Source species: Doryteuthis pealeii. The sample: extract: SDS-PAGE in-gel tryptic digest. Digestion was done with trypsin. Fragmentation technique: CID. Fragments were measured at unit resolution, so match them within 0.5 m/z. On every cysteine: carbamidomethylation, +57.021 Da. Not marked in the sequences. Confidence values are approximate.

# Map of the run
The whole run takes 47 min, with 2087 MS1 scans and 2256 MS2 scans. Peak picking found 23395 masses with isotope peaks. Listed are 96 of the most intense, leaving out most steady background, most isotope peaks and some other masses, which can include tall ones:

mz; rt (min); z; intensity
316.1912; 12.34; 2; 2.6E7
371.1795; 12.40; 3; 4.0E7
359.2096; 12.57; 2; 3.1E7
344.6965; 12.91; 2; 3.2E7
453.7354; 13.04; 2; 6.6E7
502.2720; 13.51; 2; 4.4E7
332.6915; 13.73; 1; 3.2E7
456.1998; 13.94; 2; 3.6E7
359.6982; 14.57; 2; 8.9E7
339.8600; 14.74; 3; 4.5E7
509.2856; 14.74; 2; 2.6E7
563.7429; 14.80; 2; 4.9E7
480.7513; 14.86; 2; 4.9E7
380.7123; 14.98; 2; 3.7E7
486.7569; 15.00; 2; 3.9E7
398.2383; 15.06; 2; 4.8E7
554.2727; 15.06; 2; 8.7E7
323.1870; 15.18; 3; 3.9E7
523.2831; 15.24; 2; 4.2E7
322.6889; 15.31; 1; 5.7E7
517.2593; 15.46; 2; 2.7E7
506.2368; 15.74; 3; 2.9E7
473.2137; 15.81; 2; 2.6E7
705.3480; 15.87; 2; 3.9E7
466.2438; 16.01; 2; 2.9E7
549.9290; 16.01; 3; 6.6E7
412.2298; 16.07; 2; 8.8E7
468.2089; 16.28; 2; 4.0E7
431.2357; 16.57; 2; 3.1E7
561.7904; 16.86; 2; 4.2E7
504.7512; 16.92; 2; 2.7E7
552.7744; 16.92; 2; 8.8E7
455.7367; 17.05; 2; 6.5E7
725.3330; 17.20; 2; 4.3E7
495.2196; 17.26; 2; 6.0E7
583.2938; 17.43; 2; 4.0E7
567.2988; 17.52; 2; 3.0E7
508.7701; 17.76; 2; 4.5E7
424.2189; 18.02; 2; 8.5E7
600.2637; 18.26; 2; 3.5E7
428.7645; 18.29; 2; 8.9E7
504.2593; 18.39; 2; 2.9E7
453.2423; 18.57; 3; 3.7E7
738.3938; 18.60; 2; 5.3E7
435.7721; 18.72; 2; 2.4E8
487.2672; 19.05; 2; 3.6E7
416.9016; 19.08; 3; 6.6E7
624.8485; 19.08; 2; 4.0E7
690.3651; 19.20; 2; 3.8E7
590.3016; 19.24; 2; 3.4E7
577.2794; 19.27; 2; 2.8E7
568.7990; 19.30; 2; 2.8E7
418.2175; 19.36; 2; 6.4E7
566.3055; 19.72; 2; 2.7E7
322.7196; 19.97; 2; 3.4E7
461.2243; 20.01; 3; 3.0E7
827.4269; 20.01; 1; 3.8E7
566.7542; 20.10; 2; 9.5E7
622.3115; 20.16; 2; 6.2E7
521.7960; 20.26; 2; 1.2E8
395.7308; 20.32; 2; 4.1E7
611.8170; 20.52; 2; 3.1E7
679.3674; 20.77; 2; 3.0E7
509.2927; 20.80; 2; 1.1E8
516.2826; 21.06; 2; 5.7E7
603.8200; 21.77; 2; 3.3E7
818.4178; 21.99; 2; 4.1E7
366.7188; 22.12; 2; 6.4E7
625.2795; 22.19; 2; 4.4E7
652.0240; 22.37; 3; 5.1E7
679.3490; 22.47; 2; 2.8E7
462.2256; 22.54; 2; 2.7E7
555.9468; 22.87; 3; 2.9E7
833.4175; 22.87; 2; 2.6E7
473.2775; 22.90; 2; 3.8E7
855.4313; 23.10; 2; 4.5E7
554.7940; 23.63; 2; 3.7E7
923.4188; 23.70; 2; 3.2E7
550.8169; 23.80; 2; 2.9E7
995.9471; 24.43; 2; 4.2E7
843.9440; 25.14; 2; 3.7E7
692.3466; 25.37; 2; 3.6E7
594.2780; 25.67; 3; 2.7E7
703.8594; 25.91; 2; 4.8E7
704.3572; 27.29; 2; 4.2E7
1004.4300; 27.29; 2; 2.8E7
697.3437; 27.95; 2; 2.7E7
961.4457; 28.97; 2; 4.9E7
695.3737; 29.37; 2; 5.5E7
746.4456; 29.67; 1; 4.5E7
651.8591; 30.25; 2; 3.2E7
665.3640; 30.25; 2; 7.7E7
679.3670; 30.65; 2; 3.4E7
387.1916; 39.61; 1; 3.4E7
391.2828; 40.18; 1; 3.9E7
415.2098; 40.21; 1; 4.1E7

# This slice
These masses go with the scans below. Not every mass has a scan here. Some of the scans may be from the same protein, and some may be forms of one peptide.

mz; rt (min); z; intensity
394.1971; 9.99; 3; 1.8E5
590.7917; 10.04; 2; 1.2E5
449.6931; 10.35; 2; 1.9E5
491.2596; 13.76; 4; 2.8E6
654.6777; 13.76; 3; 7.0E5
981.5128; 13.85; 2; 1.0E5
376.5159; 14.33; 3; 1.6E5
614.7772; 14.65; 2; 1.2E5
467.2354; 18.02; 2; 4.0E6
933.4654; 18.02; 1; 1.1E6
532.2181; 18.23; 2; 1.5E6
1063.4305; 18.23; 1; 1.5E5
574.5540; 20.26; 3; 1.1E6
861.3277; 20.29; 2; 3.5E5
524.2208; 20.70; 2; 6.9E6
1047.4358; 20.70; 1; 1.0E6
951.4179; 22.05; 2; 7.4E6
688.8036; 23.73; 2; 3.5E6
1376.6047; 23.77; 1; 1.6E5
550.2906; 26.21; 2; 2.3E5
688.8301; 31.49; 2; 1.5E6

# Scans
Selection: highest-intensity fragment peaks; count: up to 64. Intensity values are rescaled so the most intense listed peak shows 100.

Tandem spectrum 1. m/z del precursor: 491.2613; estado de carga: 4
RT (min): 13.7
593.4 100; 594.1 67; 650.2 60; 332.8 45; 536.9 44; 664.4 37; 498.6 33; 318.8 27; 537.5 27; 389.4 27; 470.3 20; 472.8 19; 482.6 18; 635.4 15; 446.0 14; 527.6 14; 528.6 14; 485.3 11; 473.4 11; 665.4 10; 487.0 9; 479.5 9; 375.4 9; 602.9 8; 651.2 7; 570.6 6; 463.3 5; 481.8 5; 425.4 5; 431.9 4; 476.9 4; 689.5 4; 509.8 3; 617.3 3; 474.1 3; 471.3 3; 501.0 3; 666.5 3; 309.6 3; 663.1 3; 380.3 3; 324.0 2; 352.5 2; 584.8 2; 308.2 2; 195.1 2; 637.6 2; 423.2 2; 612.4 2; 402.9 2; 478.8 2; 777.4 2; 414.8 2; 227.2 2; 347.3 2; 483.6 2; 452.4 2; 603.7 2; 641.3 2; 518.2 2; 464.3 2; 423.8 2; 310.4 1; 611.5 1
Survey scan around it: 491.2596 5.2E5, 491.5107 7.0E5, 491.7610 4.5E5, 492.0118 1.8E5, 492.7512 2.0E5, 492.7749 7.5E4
Matches: {"RPSEGHIIQVRPEGGSSR": "99%"}
Source protein: Reflectin-like protein B1 (D3UA45, Doryteuthis pealeii)
Fragment matches: b6++ at 332.8, b7++ at 389.4, b8++ at 446.0, y5+ at 463.3, y5+ 13C at 464.3, b4+ at 470.3, b4+ 13C at 471.3, y9++ at 472.8, y13+++ at 479.5, p-H2O++++ at 487.0, y14+++ at 498.6, b9++ at 509.8, y10++ at 536.9, y11++ at 593.4, y17+++ at 602.9, y12++ at 650.2, b6+ at 664.4, b6+ 13C at 665.4, y7+ at 689.5

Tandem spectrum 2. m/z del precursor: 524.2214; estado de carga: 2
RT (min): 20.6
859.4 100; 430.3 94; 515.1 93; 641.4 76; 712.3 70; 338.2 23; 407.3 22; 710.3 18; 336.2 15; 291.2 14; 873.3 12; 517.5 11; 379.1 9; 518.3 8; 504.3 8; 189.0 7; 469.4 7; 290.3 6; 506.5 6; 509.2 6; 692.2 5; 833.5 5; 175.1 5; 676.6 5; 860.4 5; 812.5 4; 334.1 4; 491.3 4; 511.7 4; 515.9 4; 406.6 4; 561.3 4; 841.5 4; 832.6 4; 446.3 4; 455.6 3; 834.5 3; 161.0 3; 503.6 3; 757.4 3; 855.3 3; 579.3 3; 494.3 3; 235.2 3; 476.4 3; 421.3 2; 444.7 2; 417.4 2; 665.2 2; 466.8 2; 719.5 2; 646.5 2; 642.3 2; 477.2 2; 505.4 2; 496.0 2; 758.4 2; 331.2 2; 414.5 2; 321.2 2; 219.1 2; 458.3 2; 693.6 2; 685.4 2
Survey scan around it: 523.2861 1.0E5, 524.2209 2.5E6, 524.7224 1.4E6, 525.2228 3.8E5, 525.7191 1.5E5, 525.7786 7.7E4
Matches: {"GMFADGMYR": "99%"}
Source protein: Reflectin-like protein B1 (D3UA45, Doryteuthis pealeii)
Fragment matches: y1+ at 175.1, b2+ at 189.0, y2-NH3+ at 321.2, b3+ at 336.2, y2+ at 338.2, a4+ at 379.1, b4+ at 407.3, y7++ at 430.3, y3+ at 469.4, b5-H2O+ at 504.3, b5-H2O+ 13C at 505.4, y4-NH3+ at 509.2, p-H2O++ at 515.1, b6-H2O+ at 561.3, b6+ at 579.3, y5+ at 641.4, y5+ 13C at 642.3, b7-H2O+ at 692.2, b7+ at 710.3, y6+ at 712.3, b8-H2O+ at 855.3, y7+ at 859.4, y7+ 13C at 860.4, b8+ at 873.3

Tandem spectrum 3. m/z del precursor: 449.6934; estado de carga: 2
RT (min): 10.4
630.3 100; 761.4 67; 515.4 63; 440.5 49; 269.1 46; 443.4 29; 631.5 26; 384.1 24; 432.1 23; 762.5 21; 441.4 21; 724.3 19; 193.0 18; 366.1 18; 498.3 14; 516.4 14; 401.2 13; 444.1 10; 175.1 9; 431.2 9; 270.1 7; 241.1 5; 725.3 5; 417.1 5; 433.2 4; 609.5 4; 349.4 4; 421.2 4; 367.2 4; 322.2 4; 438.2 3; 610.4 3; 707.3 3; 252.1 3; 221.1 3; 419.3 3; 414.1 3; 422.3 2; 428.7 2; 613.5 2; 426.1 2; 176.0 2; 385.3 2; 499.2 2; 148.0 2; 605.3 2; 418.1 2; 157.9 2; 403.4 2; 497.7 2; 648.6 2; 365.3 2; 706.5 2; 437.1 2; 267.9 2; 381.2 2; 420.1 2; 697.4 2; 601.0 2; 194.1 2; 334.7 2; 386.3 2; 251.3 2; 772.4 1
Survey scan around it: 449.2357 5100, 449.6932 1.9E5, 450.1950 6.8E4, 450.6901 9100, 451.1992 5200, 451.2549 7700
Matches: {"HMDNPER": "95%"}
Source protein: Reflectin-like protein A2 (D3UA44, Doryteuthis pealeii)
Fragment matches: y1+ at 175.1, a2+ at 241.1, b2+ at 269.1, b3-H2O+ at 366.1, b3-H2O+ 13C at 367.2, b3+ at 384.1, b3+ 13C at 385.3, y3+ at 401.2, p-H2O++ at 440.5, b4+ at 498.3, b4+ 13C at 499.2, y4+ at 515.4, y4+ 13C at 516.4, y5+ at 630.3, y5+ 13C at 631.5, b6-NH3+ at 707.3, b6+ at 724.3, b6+ 13C at 725.3, y6+ at 761.4, y6+ 13C at 762.5

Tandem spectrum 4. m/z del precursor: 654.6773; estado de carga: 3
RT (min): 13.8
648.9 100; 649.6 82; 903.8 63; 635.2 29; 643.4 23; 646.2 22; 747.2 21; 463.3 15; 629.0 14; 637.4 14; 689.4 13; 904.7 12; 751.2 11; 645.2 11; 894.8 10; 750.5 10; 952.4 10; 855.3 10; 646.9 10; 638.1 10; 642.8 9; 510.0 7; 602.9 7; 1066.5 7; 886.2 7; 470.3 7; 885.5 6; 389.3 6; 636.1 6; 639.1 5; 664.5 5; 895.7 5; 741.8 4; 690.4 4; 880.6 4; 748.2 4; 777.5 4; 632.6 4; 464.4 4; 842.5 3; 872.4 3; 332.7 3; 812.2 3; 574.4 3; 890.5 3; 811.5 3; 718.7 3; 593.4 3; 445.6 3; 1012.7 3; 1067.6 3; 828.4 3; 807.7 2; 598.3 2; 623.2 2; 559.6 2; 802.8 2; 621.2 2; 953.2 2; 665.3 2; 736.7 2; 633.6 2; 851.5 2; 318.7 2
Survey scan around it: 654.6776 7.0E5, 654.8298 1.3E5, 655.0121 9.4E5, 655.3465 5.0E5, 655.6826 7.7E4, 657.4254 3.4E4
Same neutral mass as scan 1, in a different charge state and at about the same time. Shared peaks include that scan's b4+, y5+, y7+ and y11++.
Matches: {"RPSEGHIIQVRPEGGSSR": "99%"}
Source protein: Reflectin-like protein B1 (D3UA45, Doryteuthis pealeii)
Fragment matches: y5+ at 463.3, y5+ 13C at 464.4, b4+ at 470.3, y11++ at 593.4, b11++ at 637.4, b6-H2O+ at 646.2, p-H2O+++ at 648.9, y12++ at 649.6, y7+ at 689.4, y7+ 13C at 690.4, y14++ at 747.2, b13++ at 750.5, b7+ at 777.5, y15++ at 811.5, y8-NH3+ at 828.4, y16++ at 855.3, b8+ at 890.5, b17++ or y17-H2O++ at 894.8, y17++ at 903.8

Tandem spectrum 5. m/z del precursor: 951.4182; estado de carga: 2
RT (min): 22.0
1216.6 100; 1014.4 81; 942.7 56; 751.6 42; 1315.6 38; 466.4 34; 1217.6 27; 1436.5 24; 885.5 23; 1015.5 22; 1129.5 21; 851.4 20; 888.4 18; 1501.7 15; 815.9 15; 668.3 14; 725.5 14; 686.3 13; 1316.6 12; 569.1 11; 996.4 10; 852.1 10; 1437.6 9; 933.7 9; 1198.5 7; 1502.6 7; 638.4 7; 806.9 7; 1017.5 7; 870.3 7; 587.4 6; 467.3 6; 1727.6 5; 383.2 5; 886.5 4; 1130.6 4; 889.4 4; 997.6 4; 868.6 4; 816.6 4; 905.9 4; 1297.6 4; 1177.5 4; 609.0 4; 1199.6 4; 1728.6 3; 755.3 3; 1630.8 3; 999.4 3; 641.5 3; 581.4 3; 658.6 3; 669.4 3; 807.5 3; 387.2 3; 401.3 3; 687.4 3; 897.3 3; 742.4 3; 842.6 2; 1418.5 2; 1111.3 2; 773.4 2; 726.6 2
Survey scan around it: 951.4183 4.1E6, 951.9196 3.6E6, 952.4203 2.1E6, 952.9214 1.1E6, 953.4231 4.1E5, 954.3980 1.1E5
Matches: none found

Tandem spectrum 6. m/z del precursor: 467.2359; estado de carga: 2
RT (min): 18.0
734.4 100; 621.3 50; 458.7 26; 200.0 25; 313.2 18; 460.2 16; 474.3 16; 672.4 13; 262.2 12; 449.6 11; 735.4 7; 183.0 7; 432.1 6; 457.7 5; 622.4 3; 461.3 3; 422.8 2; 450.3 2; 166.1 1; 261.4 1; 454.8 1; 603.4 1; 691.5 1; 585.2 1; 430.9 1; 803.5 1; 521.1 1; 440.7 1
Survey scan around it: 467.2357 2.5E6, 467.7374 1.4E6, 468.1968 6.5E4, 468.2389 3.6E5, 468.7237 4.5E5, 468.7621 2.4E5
Matches: {"AQLFPDDK": "99%"}
Source protein: Reflectin-like protein B1 (D3UA45, Doryteuthis pealeii)
Fragment matches: b2-NH3+ at 183.0, b2+ at 200.0, y2+ at 262.2, b3+ at 313.2, y7-H2O++ at 422.8, b4+ at 460.2, b4+ 13C at 461.3, y4+ at 474.3, y5+ at 621.3, y5+ 13C at 622.4, b6+ at 672.4, y6+ at 734.4, y6+ 13C at 735.4

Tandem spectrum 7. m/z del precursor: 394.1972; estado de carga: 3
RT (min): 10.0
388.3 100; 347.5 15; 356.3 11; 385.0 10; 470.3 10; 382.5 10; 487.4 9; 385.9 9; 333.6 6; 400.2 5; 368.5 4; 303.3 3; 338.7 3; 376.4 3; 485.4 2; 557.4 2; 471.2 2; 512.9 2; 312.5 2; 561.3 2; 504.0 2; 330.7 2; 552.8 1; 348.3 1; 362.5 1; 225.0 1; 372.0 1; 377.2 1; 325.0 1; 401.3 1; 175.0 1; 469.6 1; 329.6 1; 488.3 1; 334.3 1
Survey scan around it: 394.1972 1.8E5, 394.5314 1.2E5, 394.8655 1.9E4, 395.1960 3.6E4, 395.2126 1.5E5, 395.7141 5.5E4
Matches: {"RPSESHSPQR": "99%"}
Source protein: Reflectin-like protein B1 (D3UA45, Doryteuthis pealeii)
Fragment matches: y2+ at 303.3, b6-H2O++ at 338.7, y6-H2O++ or b6++ at 347.5, y6++ at 356.3, b7-H2O++ at 382.5, p-H2O+++ at 388.3, y3+ at 400.2, y3+ 13C at 401.3, b4+ at 470.3, b4+ 13C at 471.2, y4+ at 487.4, y4+ 13C at 488.3, b5+ at 557.4

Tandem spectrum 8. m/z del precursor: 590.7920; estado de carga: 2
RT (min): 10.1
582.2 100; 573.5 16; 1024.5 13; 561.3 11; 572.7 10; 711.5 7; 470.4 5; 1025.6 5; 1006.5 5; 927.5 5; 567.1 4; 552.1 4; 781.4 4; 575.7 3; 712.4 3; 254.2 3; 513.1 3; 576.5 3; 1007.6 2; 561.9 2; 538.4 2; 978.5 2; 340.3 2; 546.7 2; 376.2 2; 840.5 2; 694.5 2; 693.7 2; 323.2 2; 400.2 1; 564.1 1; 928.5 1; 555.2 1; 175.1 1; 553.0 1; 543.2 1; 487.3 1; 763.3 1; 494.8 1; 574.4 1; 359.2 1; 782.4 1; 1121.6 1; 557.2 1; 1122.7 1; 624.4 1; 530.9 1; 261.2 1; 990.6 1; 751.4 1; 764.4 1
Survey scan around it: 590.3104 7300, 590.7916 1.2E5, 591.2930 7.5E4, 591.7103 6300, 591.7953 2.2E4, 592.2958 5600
Matches: {"RPSESHSPQR": "99%"}
Source protein: Reflectin-like protein B1 (D3UA45, Doryteuthis pealeii)
Fragment matches: b2+ at 254.2, p-H2O++ at 582.2, y6+ at 711.5, y6+ 13C at 712.4, b7+ at 781.4, b7+ 13C at 782.4, y8+ at 927.5, y8+ 13C at 928.5, a9+ at 978.5, y9+ at 1024.5, y9+ 13C at 1025.6

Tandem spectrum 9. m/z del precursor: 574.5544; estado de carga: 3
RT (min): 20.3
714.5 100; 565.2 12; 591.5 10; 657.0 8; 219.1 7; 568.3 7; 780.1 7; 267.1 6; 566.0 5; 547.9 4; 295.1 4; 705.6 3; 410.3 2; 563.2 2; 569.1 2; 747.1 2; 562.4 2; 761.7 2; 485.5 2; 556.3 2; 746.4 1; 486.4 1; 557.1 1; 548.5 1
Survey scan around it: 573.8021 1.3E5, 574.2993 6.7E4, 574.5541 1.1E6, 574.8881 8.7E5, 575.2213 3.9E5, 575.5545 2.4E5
Matches: {"YMDMSGYQMDMHGR": "90%"}
Source protein: Reflectin-like protein A2 (D3UA44, Doryteuthis pealeii)
Fragment matches: a2+ at 267.1, b2+ at 295.1, b3+ at 410.3, y9++ at 547.9, y10++ at 591.5, y11++ at 657.0, y12-H2O++ at 705.6, y12++ at 714.5, y13++ at 780.1

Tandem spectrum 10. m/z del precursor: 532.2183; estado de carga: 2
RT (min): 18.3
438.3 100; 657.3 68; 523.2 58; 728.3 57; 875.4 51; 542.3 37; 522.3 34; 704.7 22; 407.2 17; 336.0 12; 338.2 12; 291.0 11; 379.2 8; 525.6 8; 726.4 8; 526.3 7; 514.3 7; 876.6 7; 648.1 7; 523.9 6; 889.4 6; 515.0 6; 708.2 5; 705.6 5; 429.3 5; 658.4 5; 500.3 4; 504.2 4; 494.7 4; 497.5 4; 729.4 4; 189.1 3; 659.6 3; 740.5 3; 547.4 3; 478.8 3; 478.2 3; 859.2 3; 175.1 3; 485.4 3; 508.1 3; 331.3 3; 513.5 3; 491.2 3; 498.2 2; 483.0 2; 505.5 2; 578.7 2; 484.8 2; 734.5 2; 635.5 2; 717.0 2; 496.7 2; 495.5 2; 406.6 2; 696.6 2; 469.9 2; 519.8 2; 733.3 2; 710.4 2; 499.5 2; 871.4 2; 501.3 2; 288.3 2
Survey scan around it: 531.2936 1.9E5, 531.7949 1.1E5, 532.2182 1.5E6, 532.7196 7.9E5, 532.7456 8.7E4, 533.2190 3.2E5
Relative to scan 2, this peptide measures about 15.99 Da heavier. Shared peaks include that scan's b2+, b3+, b4+, y1+ and y2+. Shifted by that mass: that scan's b7+ to 726.4, b8+ to 889.4, y3+ to 485.4, y5+ to 657.3, y6+ to 728.3.
Matches: {"GMFADGM[Oxidation]YR": "99%"}
Source protein: Reflectin-like protein B1 (D3UA45, Doryteuthis pealeii)
Fragment matches: y1+ at 175.1, b2+ at 189.1, b3+ at 336.0, y2+ at 338.2, a4+ at 379.2, b4+ at 407.2, y7++ at 438.3, y3+ at 485.4, b5-H2O+ at 504.2, b5+ at 522.3, p-H2O++ at 523.2, y4+ at 542.3, y5+ at 657.3, y5+ 13C at 658.4, b7-H2O+ at 708.2, b7+ at 726.4, y6+ at 728.3, y6+ 13C at 729.4, b8-H2O+ at 871.4, y7+ at 875.4, y7+ 13C at 876.6, b8+ at 889.4

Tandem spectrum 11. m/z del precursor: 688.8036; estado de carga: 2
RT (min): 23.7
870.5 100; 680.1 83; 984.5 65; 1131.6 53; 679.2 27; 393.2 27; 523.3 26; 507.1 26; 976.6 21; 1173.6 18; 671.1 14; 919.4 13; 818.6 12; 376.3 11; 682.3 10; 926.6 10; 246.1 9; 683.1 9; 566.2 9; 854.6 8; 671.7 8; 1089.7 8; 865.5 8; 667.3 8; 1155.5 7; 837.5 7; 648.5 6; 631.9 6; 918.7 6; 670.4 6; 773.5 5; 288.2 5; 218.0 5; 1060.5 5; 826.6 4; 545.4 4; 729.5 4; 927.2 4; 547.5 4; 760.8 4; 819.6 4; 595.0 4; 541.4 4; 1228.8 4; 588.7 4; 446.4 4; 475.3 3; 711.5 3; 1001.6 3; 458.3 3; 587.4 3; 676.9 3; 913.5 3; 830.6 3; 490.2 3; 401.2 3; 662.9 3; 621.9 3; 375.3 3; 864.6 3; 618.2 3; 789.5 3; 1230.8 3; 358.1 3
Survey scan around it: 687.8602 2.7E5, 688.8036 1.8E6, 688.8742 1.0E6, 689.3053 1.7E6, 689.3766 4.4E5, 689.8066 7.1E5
Matches: {"NMFNPSYFSNR": "99%"}
Source protein: Reflectin-like protein A2 (D3UA44, Doryteuthis pealeii)
Fragment matches: b2+ at 246.1, b3-H2O+ at 375.3, y3+ at 376.3, b3+ at 393.2, b4-NH3+ at 490.2, b4+ at 507.1, y4+ at 523.3, y9++ at 566.2, b5-NH3+ at 587.4, y10++ at 631.9, p-H2O++ at 680.1, y6+ at 773.5, b7-NH3+ at 837.5, b7+ at 854.6, y7+ at 870.5, y8+ at 984.5, b8+ at 1001.6, a9+ at 1060.5, y9+ at 1131.6

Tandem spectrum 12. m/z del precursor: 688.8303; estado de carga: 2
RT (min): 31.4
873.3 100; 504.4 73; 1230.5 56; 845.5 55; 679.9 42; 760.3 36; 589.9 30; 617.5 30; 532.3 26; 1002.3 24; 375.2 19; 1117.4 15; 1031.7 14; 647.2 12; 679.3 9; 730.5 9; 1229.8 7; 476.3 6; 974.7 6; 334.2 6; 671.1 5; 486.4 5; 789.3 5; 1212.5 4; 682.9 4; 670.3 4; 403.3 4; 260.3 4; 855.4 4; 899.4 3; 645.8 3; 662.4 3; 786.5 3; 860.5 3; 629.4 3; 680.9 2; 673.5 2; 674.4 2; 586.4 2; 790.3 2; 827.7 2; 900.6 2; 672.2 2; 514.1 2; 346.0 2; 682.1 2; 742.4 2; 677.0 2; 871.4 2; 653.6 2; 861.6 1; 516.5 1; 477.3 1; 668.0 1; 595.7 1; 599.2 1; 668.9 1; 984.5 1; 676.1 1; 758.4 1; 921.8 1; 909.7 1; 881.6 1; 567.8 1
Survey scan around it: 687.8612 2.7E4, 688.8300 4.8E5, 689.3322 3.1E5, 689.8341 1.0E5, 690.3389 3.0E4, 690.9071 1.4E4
Matches: no reliable match

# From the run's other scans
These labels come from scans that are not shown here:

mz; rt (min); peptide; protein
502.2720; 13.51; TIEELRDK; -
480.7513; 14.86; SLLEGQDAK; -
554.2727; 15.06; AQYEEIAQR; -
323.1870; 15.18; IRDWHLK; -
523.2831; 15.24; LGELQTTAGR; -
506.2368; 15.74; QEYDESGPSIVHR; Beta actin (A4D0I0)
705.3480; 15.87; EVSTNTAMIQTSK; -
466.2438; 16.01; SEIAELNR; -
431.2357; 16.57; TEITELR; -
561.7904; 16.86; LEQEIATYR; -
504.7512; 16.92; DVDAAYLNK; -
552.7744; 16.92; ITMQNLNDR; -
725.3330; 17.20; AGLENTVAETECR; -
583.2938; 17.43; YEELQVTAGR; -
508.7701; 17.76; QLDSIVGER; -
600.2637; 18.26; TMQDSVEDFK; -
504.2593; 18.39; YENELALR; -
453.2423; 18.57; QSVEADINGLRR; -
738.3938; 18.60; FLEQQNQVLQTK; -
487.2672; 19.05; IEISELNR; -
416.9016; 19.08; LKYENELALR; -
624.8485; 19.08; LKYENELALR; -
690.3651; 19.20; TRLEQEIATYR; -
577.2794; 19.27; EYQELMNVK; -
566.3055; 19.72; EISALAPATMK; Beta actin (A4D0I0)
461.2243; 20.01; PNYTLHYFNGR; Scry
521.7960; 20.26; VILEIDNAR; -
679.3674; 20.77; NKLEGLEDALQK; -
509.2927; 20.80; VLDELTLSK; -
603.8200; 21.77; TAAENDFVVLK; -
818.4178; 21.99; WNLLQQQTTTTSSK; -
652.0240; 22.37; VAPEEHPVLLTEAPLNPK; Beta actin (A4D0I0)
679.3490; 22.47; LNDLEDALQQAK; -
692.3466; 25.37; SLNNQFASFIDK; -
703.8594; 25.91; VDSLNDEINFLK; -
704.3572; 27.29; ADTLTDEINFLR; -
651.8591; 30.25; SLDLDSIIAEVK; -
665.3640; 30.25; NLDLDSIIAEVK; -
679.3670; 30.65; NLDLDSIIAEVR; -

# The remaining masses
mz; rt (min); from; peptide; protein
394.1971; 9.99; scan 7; RPSESHSPQR; Reflectin-like protein B1 (D3UA45)
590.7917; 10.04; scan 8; RPSESHSPQR; Reflectin-like protein B1 (D3UA45)
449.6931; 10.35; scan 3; HMDNPER; Reflectin-like protein A2 (D3UA44)
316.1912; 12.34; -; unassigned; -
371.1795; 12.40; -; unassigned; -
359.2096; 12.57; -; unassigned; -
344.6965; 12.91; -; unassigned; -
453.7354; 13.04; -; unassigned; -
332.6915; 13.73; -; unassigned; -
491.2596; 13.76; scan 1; RPSEGHIIQVRPEGGSSR; Reflectin-like protein B1 (D3UA45)
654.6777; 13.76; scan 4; RPSEGHIIQVRPEGGSSR; Reflectin-like protein B1 (D3UA45)
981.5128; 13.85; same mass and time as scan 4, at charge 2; RPSEGHIIQVRPEGGSSR; Reflectin-like protein B1 (D3UA45)
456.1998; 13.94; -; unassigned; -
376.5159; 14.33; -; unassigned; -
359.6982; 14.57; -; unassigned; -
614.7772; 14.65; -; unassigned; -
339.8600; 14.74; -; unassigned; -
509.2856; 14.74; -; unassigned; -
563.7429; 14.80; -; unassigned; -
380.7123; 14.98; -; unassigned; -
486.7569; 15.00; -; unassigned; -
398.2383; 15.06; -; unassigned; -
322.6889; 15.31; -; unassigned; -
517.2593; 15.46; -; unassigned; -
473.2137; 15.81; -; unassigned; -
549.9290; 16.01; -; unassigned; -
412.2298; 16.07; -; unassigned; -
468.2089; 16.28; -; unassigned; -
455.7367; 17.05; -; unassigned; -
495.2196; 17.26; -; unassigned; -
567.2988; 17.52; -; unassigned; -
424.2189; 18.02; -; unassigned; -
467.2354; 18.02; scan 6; AQLFPDDK; Reflectin-like protein B1 (D3UA45)
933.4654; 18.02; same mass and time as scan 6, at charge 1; AQLFPDDK; Reflectin-like protein B1 (D3UA45)
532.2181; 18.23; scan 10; GMFADGM[Oxidation]YR; Reflectin-like protein B1 (D3UA45)
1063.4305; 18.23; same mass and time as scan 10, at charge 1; GMFADGM[Oxidation]YR; Reflectin-like protein B1 (D3UA45)
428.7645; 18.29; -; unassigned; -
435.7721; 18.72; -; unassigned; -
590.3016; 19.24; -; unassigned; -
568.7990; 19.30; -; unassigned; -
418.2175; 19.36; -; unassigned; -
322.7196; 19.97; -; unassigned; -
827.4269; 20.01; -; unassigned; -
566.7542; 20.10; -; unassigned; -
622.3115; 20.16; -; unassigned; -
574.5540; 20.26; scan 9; YMDMSGYQMDMHGR; Reflectin-like protein A2 (D3UA44)
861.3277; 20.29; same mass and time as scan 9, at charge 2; YMDMSGYQMDMHGR; Reflectin-like protein A2 (D3UA44)
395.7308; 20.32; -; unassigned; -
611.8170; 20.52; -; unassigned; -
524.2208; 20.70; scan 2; GMFADGMYR; Reflectin-like protein B1 (D3UA45)
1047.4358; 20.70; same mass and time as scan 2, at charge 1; GMFADGMYR; Reflectin-like protein B1 (D3UA45)
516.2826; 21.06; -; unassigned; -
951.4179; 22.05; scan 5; unassigned; -
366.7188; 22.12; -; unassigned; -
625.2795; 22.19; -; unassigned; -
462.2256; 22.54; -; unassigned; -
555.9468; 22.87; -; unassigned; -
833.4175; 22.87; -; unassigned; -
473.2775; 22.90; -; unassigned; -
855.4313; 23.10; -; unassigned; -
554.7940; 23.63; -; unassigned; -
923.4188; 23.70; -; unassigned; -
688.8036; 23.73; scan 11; NMFNPSYFSNR; Reflectin-like protein A2 (D3UA44)
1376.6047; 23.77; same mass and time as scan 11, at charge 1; NMFNPSYFSNR; Reflectin-like protein A2 (D3UA44)
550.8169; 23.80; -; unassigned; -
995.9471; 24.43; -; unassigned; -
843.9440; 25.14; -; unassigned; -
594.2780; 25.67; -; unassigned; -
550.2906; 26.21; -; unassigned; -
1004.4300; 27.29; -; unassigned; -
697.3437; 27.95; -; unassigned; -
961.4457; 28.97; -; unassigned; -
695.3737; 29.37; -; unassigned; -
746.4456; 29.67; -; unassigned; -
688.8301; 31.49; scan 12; unassigned; -
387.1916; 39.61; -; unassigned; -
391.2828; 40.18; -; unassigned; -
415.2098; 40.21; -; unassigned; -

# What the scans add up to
- Scans 1, 2, 4, 6, 7, 8 and 10: 4 peptides of Reflectin-like protein B1 (D3UA45, Doryteuthis pealeii). These scans cover residues 125-133, 216-243 and 248-255 of its 260 residues.
- Scans 3, 9 and 11: 3 peptides of Reflectin-like protein A2 (D3UA44, Doryteuthis pealeii). These scans cover residues 91-104 and 175-192 of its 230 residues.